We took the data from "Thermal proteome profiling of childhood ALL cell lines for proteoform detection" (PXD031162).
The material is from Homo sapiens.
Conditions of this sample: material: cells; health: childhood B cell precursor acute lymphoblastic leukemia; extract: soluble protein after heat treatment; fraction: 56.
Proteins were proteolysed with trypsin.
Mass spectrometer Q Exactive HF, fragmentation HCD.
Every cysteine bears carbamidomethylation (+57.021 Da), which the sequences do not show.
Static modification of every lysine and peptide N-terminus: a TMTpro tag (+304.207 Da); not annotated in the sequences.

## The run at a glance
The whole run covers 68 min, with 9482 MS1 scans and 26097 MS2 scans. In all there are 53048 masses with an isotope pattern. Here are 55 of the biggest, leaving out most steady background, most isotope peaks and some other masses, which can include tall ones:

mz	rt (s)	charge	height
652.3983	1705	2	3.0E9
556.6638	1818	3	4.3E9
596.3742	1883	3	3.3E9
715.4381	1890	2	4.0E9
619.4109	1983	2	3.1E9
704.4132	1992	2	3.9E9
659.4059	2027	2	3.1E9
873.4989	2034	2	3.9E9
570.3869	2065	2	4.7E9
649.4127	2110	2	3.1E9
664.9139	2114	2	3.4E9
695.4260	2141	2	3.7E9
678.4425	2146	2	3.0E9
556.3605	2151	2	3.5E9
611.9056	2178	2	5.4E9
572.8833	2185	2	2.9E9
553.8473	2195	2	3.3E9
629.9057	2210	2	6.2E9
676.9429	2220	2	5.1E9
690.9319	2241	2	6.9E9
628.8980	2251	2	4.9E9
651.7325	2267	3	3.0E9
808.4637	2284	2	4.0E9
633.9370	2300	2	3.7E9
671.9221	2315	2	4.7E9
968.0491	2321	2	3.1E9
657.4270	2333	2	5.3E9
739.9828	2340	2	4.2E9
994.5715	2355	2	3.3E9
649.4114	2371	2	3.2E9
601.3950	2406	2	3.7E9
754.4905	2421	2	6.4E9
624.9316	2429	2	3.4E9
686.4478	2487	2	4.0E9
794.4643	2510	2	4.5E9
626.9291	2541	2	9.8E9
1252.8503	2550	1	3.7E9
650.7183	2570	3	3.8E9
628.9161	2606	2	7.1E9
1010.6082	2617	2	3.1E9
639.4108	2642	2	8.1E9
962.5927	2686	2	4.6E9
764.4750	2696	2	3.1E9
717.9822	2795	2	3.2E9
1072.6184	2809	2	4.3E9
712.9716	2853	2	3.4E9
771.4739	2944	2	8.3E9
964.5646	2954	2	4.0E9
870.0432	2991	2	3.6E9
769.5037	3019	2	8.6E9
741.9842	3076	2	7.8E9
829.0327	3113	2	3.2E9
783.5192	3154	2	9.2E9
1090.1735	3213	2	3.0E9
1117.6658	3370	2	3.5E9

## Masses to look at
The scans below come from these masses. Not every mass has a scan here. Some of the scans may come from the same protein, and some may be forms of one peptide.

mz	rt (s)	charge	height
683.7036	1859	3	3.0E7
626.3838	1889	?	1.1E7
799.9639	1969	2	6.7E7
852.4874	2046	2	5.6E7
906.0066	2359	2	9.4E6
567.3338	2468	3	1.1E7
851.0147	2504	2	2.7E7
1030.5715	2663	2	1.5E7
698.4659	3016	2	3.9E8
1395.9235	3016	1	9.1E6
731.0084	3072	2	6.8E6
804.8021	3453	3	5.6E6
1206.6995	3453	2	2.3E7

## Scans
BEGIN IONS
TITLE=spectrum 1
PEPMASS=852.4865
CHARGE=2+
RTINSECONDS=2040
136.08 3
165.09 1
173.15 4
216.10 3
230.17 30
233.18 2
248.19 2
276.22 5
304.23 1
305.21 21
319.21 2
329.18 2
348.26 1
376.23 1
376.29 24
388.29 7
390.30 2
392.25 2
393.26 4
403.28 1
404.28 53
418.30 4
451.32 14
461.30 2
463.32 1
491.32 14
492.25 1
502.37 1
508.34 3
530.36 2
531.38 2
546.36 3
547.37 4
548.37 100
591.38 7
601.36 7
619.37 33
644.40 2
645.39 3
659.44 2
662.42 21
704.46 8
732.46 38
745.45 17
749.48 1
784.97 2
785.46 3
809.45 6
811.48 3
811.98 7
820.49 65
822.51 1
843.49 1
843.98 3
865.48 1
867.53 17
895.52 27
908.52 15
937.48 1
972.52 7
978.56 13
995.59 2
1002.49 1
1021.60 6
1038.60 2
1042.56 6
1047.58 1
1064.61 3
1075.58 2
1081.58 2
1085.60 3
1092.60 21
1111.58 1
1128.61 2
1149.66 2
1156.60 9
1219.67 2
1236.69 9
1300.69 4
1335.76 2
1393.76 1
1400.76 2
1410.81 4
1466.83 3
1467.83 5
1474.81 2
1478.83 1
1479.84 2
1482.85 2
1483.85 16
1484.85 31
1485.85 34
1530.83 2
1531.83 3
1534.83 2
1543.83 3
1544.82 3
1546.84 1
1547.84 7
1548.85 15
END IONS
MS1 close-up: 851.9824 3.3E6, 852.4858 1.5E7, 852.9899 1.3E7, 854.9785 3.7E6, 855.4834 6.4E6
Candidate peptides:
1. VSQLYM(+15.99)NPK	0.99
Assignments: 451.32: y1, 548.37: y2, 662.42: y3, 809.45: y4, 972.52: y5, 1085.60: y6, 1300.69: y8, 404.28: b1, 491.32: b2, 619.37: b3, 732.46: b4, 895.52: b5, 1042.56: b6, 1156.60: b7, 530.36: y2-H2O, 644.40: y3-H2O, 645.39: y3-NH3, 745.45: y4-CH4SO, 908.52: y5-CH4SO, 1021.60: y6-CH4SO, 1149.66: y7-CH4SO, 1236.69: y8-CH4SO, 601.36: b3-H2O, 978.56: b6-CH4SO, 1092.60: b7-CH4SO, 376.29: a1, 463.32: a2, 591.38: a3, 704.46: a4, 867.53: a5, 1128.61: a7, 820.49: p-CH4SO++, 843.49: p-H2O++, 843.98: p-NH3++, 216.10: internal-SQ, 329.18: internal-SQL, 492.25: internal-SQLY, 136.08: Y immonium, 305.21: whole tag

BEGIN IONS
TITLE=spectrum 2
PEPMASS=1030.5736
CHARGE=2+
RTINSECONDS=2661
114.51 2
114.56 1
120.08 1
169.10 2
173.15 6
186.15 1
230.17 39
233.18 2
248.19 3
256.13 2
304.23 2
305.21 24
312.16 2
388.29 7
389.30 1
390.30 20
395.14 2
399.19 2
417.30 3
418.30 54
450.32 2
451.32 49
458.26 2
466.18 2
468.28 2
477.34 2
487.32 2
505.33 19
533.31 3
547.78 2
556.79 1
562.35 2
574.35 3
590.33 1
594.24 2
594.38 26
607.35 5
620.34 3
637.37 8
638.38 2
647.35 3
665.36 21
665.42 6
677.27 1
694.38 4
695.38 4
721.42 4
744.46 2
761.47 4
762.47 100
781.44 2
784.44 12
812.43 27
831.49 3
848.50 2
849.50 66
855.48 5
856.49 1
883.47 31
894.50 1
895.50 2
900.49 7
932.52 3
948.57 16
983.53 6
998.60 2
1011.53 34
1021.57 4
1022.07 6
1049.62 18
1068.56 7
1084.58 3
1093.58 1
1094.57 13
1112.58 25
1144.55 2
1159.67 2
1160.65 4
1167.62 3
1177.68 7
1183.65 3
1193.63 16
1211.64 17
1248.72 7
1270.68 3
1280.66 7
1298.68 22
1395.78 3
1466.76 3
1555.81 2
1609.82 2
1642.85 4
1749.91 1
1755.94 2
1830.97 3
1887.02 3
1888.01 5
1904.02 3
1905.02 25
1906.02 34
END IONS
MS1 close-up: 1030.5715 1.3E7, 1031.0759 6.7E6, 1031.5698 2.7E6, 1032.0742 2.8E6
Candidate peptides:
1. LSCFAQTVSPAE(+14.02)K	0.90
Assignments: 451.32: y1, 594.38: y2, 665.42: y3, 762.47: y4, 849.50: y5, 948.57: y6, 1049.62: y7, 1177.68: y8, 1248.72: y9, 1395.78: y10, 1555.81: y11, 1642.85: y12, 418.30: b1, 505.33: b2, 665.36: b3, 812.43: b4, 883.47: b5, 1011.53: b6, 1112.58: b7, 1211.64: b8, 1298.68: b9, 1466.76: b11, 1609.82: b12, 744.46: y4-H2O, 831.49: y5-H2O, 1159.67: y8-H2O, 1160.65: y8-NH3, 487.32: b2-H2O, 647.35: b3-H2O, 1094.57: b7-H2O, 1193.63: b8-H2O, 1280.66: b9-H2O, 390.30: a1, 477.34: a2, 637.37: a3, 784.44: a4, 855.48: a5, 983.53: a6, 1084.58: a7, 1183.65: a8, 1270.68: a9, 1021.57: p-H2O++, 1022.07: p-NH3++, 169.10: internal-PA, 256.13: internal-SPA, 312.16: internal-PAE(+14.02), 395.14: internal-SCF, 399.19: internal-SPAE(+14.02), 466.18: internal-SCFA, 120.08: F immonium, 305.21: whole tag

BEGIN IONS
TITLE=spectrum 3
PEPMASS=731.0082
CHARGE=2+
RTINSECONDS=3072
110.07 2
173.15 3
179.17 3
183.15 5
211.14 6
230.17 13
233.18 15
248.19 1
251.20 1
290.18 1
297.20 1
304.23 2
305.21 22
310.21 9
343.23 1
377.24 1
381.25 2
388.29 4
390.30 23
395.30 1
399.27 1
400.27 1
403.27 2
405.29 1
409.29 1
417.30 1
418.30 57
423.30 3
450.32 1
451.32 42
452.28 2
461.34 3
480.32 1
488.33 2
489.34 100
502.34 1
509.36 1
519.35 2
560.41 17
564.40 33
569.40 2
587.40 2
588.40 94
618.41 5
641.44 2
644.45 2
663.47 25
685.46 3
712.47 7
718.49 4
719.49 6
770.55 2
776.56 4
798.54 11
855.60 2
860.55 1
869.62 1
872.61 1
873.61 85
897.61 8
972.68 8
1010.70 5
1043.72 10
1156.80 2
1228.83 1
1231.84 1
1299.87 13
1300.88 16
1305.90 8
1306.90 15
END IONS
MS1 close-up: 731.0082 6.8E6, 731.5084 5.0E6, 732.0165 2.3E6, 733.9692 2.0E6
Candidate peptides:
1. IAVPIVLK	0.99
Assignments: 451.32: y1, 564.40: y2, 663.47: y3, 776.56: y4, 873.61: y5, 972.68: y6, 1043.72: y7, 418.30: b1, 489.34: b2, 588.40: b3, 685.46: b4, 798.54: b5, 897.61: b6, 1010.70: b7, 390.30: a1, 461.34: a2, 560.41: a3, 770.55: a5, 869.62: a6, 183.15: internal-PI-CO, 211.14: internal-PI, 310.21: internal-VPI, 381.25: internal-AVPI, 423.30: internal-PIVL, 305.21: whole tag

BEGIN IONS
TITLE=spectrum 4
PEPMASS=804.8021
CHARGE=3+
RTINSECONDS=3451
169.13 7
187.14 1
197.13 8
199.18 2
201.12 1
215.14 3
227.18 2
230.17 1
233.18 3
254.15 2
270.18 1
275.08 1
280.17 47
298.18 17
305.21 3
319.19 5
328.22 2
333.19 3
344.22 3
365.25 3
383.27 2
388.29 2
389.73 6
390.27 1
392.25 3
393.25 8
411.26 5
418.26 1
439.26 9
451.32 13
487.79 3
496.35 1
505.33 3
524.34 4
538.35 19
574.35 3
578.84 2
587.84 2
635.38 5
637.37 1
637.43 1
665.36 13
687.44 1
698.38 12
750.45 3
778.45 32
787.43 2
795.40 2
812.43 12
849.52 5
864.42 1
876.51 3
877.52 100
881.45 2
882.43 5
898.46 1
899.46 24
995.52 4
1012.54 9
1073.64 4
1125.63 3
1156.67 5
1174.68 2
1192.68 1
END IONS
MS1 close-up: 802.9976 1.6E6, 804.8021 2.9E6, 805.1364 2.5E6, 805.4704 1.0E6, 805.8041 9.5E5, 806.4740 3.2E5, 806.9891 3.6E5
Candidate peptides:
1. SLCLVPVTLLLSNCSK	0.99
Assignments: 451.32: y1, 538.35: y2, 698.38: y3, 812.43: y4, 899.46: y5, 1012.54: y6, 1125.63: y7, 392.25: b1, 505.33: b2, 665.36: b3, 778.45: b4, 877.52: b5, 1073.64: b7, 1174.68: b8, 795.40: y4-NH3, 881.45: y5-H2O, 882.43: y5-NH3, 995.52: y6-NH3, 1156.67: b8-H2O, 637.37: a3, 750.45: a4, 849.52: a5, 169.13: internal-VP-CO, 187.14: internal-TL-CO, 197.13: internal-VP, 199.18: internal-LL-CO, 201.12: internal-VT, 215.14: internal-TL, 227.18: internal-LL, 275.08: internal-NC, 280.17: internal-PVT-H2O, 298.18: internal-PVT, 328.22: internal-TLL, 411.26: internal-PVTL, 524.34: internal-PVTLL, 637.43: internal-PVTLLL, 305.21: whole tag

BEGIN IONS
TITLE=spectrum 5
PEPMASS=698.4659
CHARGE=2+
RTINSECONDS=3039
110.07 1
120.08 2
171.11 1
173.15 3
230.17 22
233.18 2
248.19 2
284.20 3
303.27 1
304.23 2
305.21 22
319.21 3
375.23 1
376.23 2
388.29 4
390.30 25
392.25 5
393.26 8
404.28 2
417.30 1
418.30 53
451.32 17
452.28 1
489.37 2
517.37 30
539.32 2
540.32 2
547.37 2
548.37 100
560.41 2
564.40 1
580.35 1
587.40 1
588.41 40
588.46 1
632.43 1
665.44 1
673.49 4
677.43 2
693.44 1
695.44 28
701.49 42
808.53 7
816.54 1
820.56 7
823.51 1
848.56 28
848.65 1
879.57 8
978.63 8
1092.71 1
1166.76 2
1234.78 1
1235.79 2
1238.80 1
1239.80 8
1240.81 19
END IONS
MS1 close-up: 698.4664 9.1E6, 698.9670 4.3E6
Candidate peptides:
1. IVALFPK	0.99
Assignments: 451.32: y1, 548.37: y2, 695.44: y3, 808.53: y4, 879.57: y5, 978.63: y6, 418.30: b1, 517.37: b2, 588.41: b3, 701.49: b4, 848.56: b5, 677.43: y3-H2O, 390.30: a1, 489.37: a2, 560.41: a3, 673.49: a4, 820.56: a5, 171.11: internal-VA, 284.20: internal-VAL, 120.08: F immonium, 305.21: whole tag

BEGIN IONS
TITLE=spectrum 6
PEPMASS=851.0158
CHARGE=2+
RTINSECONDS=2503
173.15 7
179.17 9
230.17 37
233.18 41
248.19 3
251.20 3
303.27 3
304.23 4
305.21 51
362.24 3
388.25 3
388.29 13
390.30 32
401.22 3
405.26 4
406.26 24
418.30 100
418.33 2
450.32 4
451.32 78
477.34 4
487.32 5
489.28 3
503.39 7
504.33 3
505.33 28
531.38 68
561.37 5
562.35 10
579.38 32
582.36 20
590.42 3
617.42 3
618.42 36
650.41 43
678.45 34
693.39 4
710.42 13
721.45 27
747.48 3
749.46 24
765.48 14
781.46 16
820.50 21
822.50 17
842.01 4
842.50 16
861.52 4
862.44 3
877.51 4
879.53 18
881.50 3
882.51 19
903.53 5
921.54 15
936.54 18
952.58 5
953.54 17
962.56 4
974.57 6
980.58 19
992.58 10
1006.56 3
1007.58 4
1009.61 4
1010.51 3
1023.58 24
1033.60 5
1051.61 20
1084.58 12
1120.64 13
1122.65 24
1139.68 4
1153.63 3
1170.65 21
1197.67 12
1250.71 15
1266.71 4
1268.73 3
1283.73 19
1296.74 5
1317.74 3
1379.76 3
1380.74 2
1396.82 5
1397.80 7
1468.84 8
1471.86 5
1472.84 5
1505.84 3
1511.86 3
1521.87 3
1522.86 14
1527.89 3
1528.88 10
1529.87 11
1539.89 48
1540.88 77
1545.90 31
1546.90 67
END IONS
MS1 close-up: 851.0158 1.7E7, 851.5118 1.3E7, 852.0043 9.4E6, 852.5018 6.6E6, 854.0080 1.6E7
Candidate peptides:
1. LLFSNTAAQK	0.99
Assignments: 451.32: y1, 579.38: y2, 650.41: y3, 721.45: y4, 822.50: y5, 936.54: y6, 1023.58: y7, 1170.65: y8, 1283.73: y9, 418.30: b1, 531.38: b2, 678.45: b3, 765.48: b4, 879.53: b5, 980.58: b6, 1051.61: b7, 1122.65: b8, 1250.71: b9, 561.37: y2-H2O, 562.35: y2-NH3, 1006.56: y7-NH3, 1153.63: y8-NH3, 1266.71: y9-NH3, 747.48: b4-H2O, 861.52: b5-H2O, 962.56: b6-H2O, 1033.60: b7-H2O, 390.30: a1, 503.39: a2, 952.58: a6, 842.01: p-H2O++, 842.50: p-NH3++, 305.21: whole tag
Likely interfering peptide: TVLMATAQMK (2+, m/z 851.50): 505.33: b2, 582.36: y2, 618.42: b3, 710.42: y3, 749.46: b4, 781.46: y4, 820.50: b5, 882.51: y5, 921.54: b6, 953.54: y6, 992.58: b7, 1084.58: y7, 1120.64: b8, 1197.67: y8, 1296.74: y9

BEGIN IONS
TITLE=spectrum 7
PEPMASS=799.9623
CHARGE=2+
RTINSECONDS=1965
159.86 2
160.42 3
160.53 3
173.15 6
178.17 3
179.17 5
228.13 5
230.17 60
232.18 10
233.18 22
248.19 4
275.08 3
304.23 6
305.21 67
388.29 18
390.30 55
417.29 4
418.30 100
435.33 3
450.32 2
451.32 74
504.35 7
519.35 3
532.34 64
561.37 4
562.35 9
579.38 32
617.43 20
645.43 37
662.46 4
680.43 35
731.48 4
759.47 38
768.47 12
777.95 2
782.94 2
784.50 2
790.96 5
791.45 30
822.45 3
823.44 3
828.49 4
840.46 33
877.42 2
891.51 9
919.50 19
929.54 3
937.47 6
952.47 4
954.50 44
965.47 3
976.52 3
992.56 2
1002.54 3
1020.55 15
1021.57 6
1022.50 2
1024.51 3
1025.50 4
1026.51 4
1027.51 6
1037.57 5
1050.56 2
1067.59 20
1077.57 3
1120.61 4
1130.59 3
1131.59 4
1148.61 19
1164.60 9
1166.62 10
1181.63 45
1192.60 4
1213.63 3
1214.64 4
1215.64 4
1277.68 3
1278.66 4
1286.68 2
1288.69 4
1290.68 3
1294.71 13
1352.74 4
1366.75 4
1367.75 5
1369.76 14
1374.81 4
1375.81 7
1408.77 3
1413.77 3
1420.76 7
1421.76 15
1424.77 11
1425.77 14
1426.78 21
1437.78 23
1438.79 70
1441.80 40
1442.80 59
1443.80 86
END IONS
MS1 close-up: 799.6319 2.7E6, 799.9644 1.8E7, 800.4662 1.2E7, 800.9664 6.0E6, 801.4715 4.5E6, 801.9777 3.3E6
Candidate peptides:
1. INLNCTQK	0.99
Assignments: 451.32: y1, 579.38: y2, 680.43: y3, 840.46: y4, 954.50: y5, 1067.59: y6, 1181.63: y7, 418.30: b1, 532.34: b2, 645.43: b3, 759.47: b4, 919.50: b5, 1020.55: b6, 1148.61: b7, 561.37: y2-H2O, 562.35: y2-NH3, 822.45: y4-H2O, 823.44: y4-NH3, 937.47: y5-NH3, 1050.56: y6-NH3, 1164.60: y7-NH3, 1002.54: b6-H2O, 1130.59: b7-H2O, 1131.59: b7-NH3, 390.30: a1, 504.35: a2, 617.43: a3, 891.51: a5, 992.56: a6, 1120.61: a7, 790.96: p-H2O++, 791.45: p-NH3++, 228.13: internal-NL, 275.08: internal-NC, 305.21: whole tag

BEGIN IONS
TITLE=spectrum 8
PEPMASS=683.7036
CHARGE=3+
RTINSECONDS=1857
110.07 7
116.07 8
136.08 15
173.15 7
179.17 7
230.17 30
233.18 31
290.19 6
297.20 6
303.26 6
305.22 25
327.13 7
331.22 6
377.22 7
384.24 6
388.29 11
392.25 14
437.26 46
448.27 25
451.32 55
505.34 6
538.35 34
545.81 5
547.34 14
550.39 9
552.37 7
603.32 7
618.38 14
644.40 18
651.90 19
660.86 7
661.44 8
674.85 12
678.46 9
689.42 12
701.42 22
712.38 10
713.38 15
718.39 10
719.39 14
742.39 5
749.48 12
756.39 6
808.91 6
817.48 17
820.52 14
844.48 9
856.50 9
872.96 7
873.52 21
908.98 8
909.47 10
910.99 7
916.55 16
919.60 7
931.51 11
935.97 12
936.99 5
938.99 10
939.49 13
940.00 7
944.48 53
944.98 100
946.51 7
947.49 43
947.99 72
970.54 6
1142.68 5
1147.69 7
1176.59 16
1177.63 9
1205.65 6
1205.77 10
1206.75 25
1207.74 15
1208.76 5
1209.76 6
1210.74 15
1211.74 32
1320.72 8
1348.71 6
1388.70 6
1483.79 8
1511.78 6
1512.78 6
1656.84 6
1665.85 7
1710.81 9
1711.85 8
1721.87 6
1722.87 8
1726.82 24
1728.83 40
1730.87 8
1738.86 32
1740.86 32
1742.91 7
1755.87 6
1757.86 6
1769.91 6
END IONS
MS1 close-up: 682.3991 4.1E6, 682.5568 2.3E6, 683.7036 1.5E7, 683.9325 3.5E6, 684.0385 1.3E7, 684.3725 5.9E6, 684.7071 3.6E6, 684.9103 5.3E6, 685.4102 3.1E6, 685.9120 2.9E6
Candidate peptides:
1. SIRPDNMSE(+14.02)YSK	0.90
Assignments: 451.32: y1, 538.35: y2, 701.42: y3, 844.48: y4, 931.51: y5, 1176.59: y7, 1388.70: y9, 392.25: b1, 505.34: b2, 661.44: b3, 331.22: b3++, 873.52: b5, 437.26: b5++, 1205.65: b8, 603.32: b8++, 1348.71: b9, 674.85: b9++, 1511.78: b10, 756.39: b10++, 644.40: b3-NH3, 856.50: b5-NH3, 970.54: b6-NH3, 327.13: internal-PDN, 136.08: Y immonium, 305.22: whole tag, 1512.78: b10 13C

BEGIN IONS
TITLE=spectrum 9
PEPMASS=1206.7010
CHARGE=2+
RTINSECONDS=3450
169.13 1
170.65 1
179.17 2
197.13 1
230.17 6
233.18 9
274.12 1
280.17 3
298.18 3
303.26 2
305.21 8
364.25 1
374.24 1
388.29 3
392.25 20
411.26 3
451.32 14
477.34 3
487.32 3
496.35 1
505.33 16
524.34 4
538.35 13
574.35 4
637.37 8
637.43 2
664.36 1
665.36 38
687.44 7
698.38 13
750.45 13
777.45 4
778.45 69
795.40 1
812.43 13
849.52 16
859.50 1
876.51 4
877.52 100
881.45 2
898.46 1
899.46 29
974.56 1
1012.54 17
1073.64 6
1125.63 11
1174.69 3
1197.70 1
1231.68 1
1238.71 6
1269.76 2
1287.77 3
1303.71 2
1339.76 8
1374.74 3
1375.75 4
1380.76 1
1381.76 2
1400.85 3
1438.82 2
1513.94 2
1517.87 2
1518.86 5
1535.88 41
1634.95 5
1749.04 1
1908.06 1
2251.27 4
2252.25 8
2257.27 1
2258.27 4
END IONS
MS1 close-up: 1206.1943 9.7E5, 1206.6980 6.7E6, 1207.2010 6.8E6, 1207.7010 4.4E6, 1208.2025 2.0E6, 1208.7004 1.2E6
The same neutral mass as scan 4, at another charge and at about the same time. Shared peaks include that scan's b8, y1, y2, y3, y4, y5, y6 and y7.
Candidate peptides:
1. SLCLVPVTLLLSNCSK	0.99
Assignments: 451.32: y1, 538.35: y2, 698.38: y3, 812.43: y4, 899.46: y5, 1012.54: y6, 1125.63: y7, 1238.71: y8, 1339.76: y9, 1438.82: y10, 1535.88: y11, 1634.95: y12, 1908.06: y14, 392.25: b1, 505.33: b2, 665.36: b3, 778.45: b4, 877.52: b5, 974.56: b6, 1073.64: b7, 1174.69: b8, 1287.77: b9, 1400.85: b10, 1513.94: b11, 795.40: y4-NH3, 881.45: y5-H2O, 1517.87: y11-H2O, 1518.86: y11-NH3, 487.32: b2-H2O, 859.50: b5-H2O, 1269.76: b9-H2O, 364.25: a1, 477.34: a2, 637.37: a3, 750.45: a4, 849.52: a5, 1197.70: p-H2O++, 169.13: internal-VP-CO, 197.13: internal-VP, 274.12: internal-LC, 280.17: internal-PVT-H2O, 298.18: internal-PVT, 411.26: internal-PVTL, 524.34: internal-PVTLL, 637.43: internal-PVTLLL, 305.21: whole tag

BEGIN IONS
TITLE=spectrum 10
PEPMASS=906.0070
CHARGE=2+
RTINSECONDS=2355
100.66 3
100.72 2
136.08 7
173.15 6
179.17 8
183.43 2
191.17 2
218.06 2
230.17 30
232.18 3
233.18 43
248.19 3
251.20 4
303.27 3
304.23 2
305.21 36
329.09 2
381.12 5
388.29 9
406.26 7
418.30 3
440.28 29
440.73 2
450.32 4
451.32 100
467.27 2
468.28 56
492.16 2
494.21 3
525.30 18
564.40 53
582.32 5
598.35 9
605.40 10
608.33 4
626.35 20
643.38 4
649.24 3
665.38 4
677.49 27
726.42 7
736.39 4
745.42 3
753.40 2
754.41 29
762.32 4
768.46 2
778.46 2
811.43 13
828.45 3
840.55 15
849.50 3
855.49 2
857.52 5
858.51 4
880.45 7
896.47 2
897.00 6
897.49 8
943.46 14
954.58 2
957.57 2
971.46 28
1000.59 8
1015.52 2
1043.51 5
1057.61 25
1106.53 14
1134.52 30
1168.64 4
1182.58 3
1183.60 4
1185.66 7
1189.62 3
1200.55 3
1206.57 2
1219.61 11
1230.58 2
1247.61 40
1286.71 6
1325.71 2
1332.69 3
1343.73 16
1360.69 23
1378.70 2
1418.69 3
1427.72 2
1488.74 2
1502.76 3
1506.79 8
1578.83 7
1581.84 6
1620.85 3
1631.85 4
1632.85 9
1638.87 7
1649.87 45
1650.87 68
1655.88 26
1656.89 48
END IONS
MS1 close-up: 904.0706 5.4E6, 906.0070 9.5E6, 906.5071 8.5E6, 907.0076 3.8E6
Candidate peptides:
1. YGTQGCYLLK	0.99
Assignments: 451.32: y1, 564.40: y2, 677.49: y3, 840.55: y4, 1000.59: y5, 1057.61: y6, 1185.66: y7, 1286.71: y8, 1343.73: y9, 468.28: b1, 525.30: b2, 626.35: b3, 754.41: b4, 811.43: b5, 971.46: b6, 1134.52: b7, 1247.61: b8, 1360.69: b9, 1168.64: y7-NH3, 608.33: b3-H2O, 736.39: b4-H2O, 1230.58: b8-NH3, 440.28: a1, 598.35: a3, 726.42: a4, 943.46: a6, 1106.53: a7, 1219.61: a8, 1332.69: a9, 897.00: p-H2O++, 897.49: p-NH3++, 218.06: internal-GC, 381.12: internal-GCY, 494.21: internal-GCYL, 136.08: Y immonium, 305.21: whole tag

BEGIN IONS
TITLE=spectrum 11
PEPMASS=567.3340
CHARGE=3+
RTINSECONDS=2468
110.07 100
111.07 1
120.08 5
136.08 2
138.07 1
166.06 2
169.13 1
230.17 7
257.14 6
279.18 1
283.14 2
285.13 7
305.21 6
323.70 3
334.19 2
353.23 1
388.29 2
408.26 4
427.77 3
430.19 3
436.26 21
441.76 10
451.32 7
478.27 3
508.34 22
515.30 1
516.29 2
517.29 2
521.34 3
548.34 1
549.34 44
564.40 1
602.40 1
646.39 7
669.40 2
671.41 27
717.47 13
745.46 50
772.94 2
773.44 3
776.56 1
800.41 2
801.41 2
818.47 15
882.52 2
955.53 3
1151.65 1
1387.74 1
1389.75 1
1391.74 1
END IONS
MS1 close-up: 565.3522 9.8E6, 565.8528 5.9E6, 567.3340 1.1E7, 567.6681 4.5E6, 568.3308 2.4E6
Candidate peptides:
1. MLPVHFYGK	0.99
Assignments: 451.32: y1, 508.34: y2, 671.41: y3, 818.47: y4, 955.53: y5, 478.27: y5++, 1151.65: y7, 436.26: b1, 549.34: b2, 646.39: b3, 745.46: b4, 882.52: b5, 441.76: b5++, 515.30: b6++, 408.26: a1, 521.34: a2, 717.47: a4, 257.14: internal-HF-CO, 285.13: internal-HF, 334.19: internal-PVH, 110.07: H immonium, 120.08: F immonium, 136.08: Y immonium, 305.21: whole tag

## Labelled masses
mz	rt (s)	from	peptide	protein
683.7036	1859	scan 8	SIRPDNMSE(+14.02)YSK	HDAC1 (or a close relative)
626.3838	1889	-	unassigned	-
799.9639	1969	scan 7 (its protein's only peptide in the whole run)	INLNCTQK	NIF3L1 (rests on one peptide)
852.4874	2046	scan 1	VSQLYM(+15.99)NPK	PYGL
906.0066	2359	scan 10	YGTQGCYLLK	TRAPPC8
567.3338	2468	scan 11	MLPVHFYGK	PYGL
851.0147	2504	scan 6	LLFSNTAAQK	SIN3A
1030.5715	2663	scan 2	LSCFAQTVSPAE(+14.02)K	FSCN1
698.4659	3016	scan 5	IVALFPK	PYGL
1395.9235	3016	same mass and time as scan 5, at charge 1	IVALFPK	PYGL
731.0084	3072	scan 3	IAVPIVLK	SIN3A
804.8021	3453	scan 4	SLCLVPVTLLLSNCSK	TRAPPC8
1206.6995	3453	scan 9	SLCLVPVTLLLSNCSK	TRAPPC8

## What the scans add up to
- Scans 1, 5 and 11: 3 peptides of Glycogen phosphorylase, liver form (PYGL, P06737). These scans cover residues 198-206, 415-421 and 788-796 of its 847 residues.
- Scans 3 and 6: 2 peptides of Paired amphipathic helix protein Sin3a (SIN3A, Q96ST3). These scans cover residues 690-697 and 866-875 of its 1273 residues.
- Scans 4, 9 and 10: 2 peptides of Trafficking protein particle complex subunit 8 (TRAPPC8, Q9Y2L5). These scans cover residues 218-227 and 1328-1343 of its 1435 residues.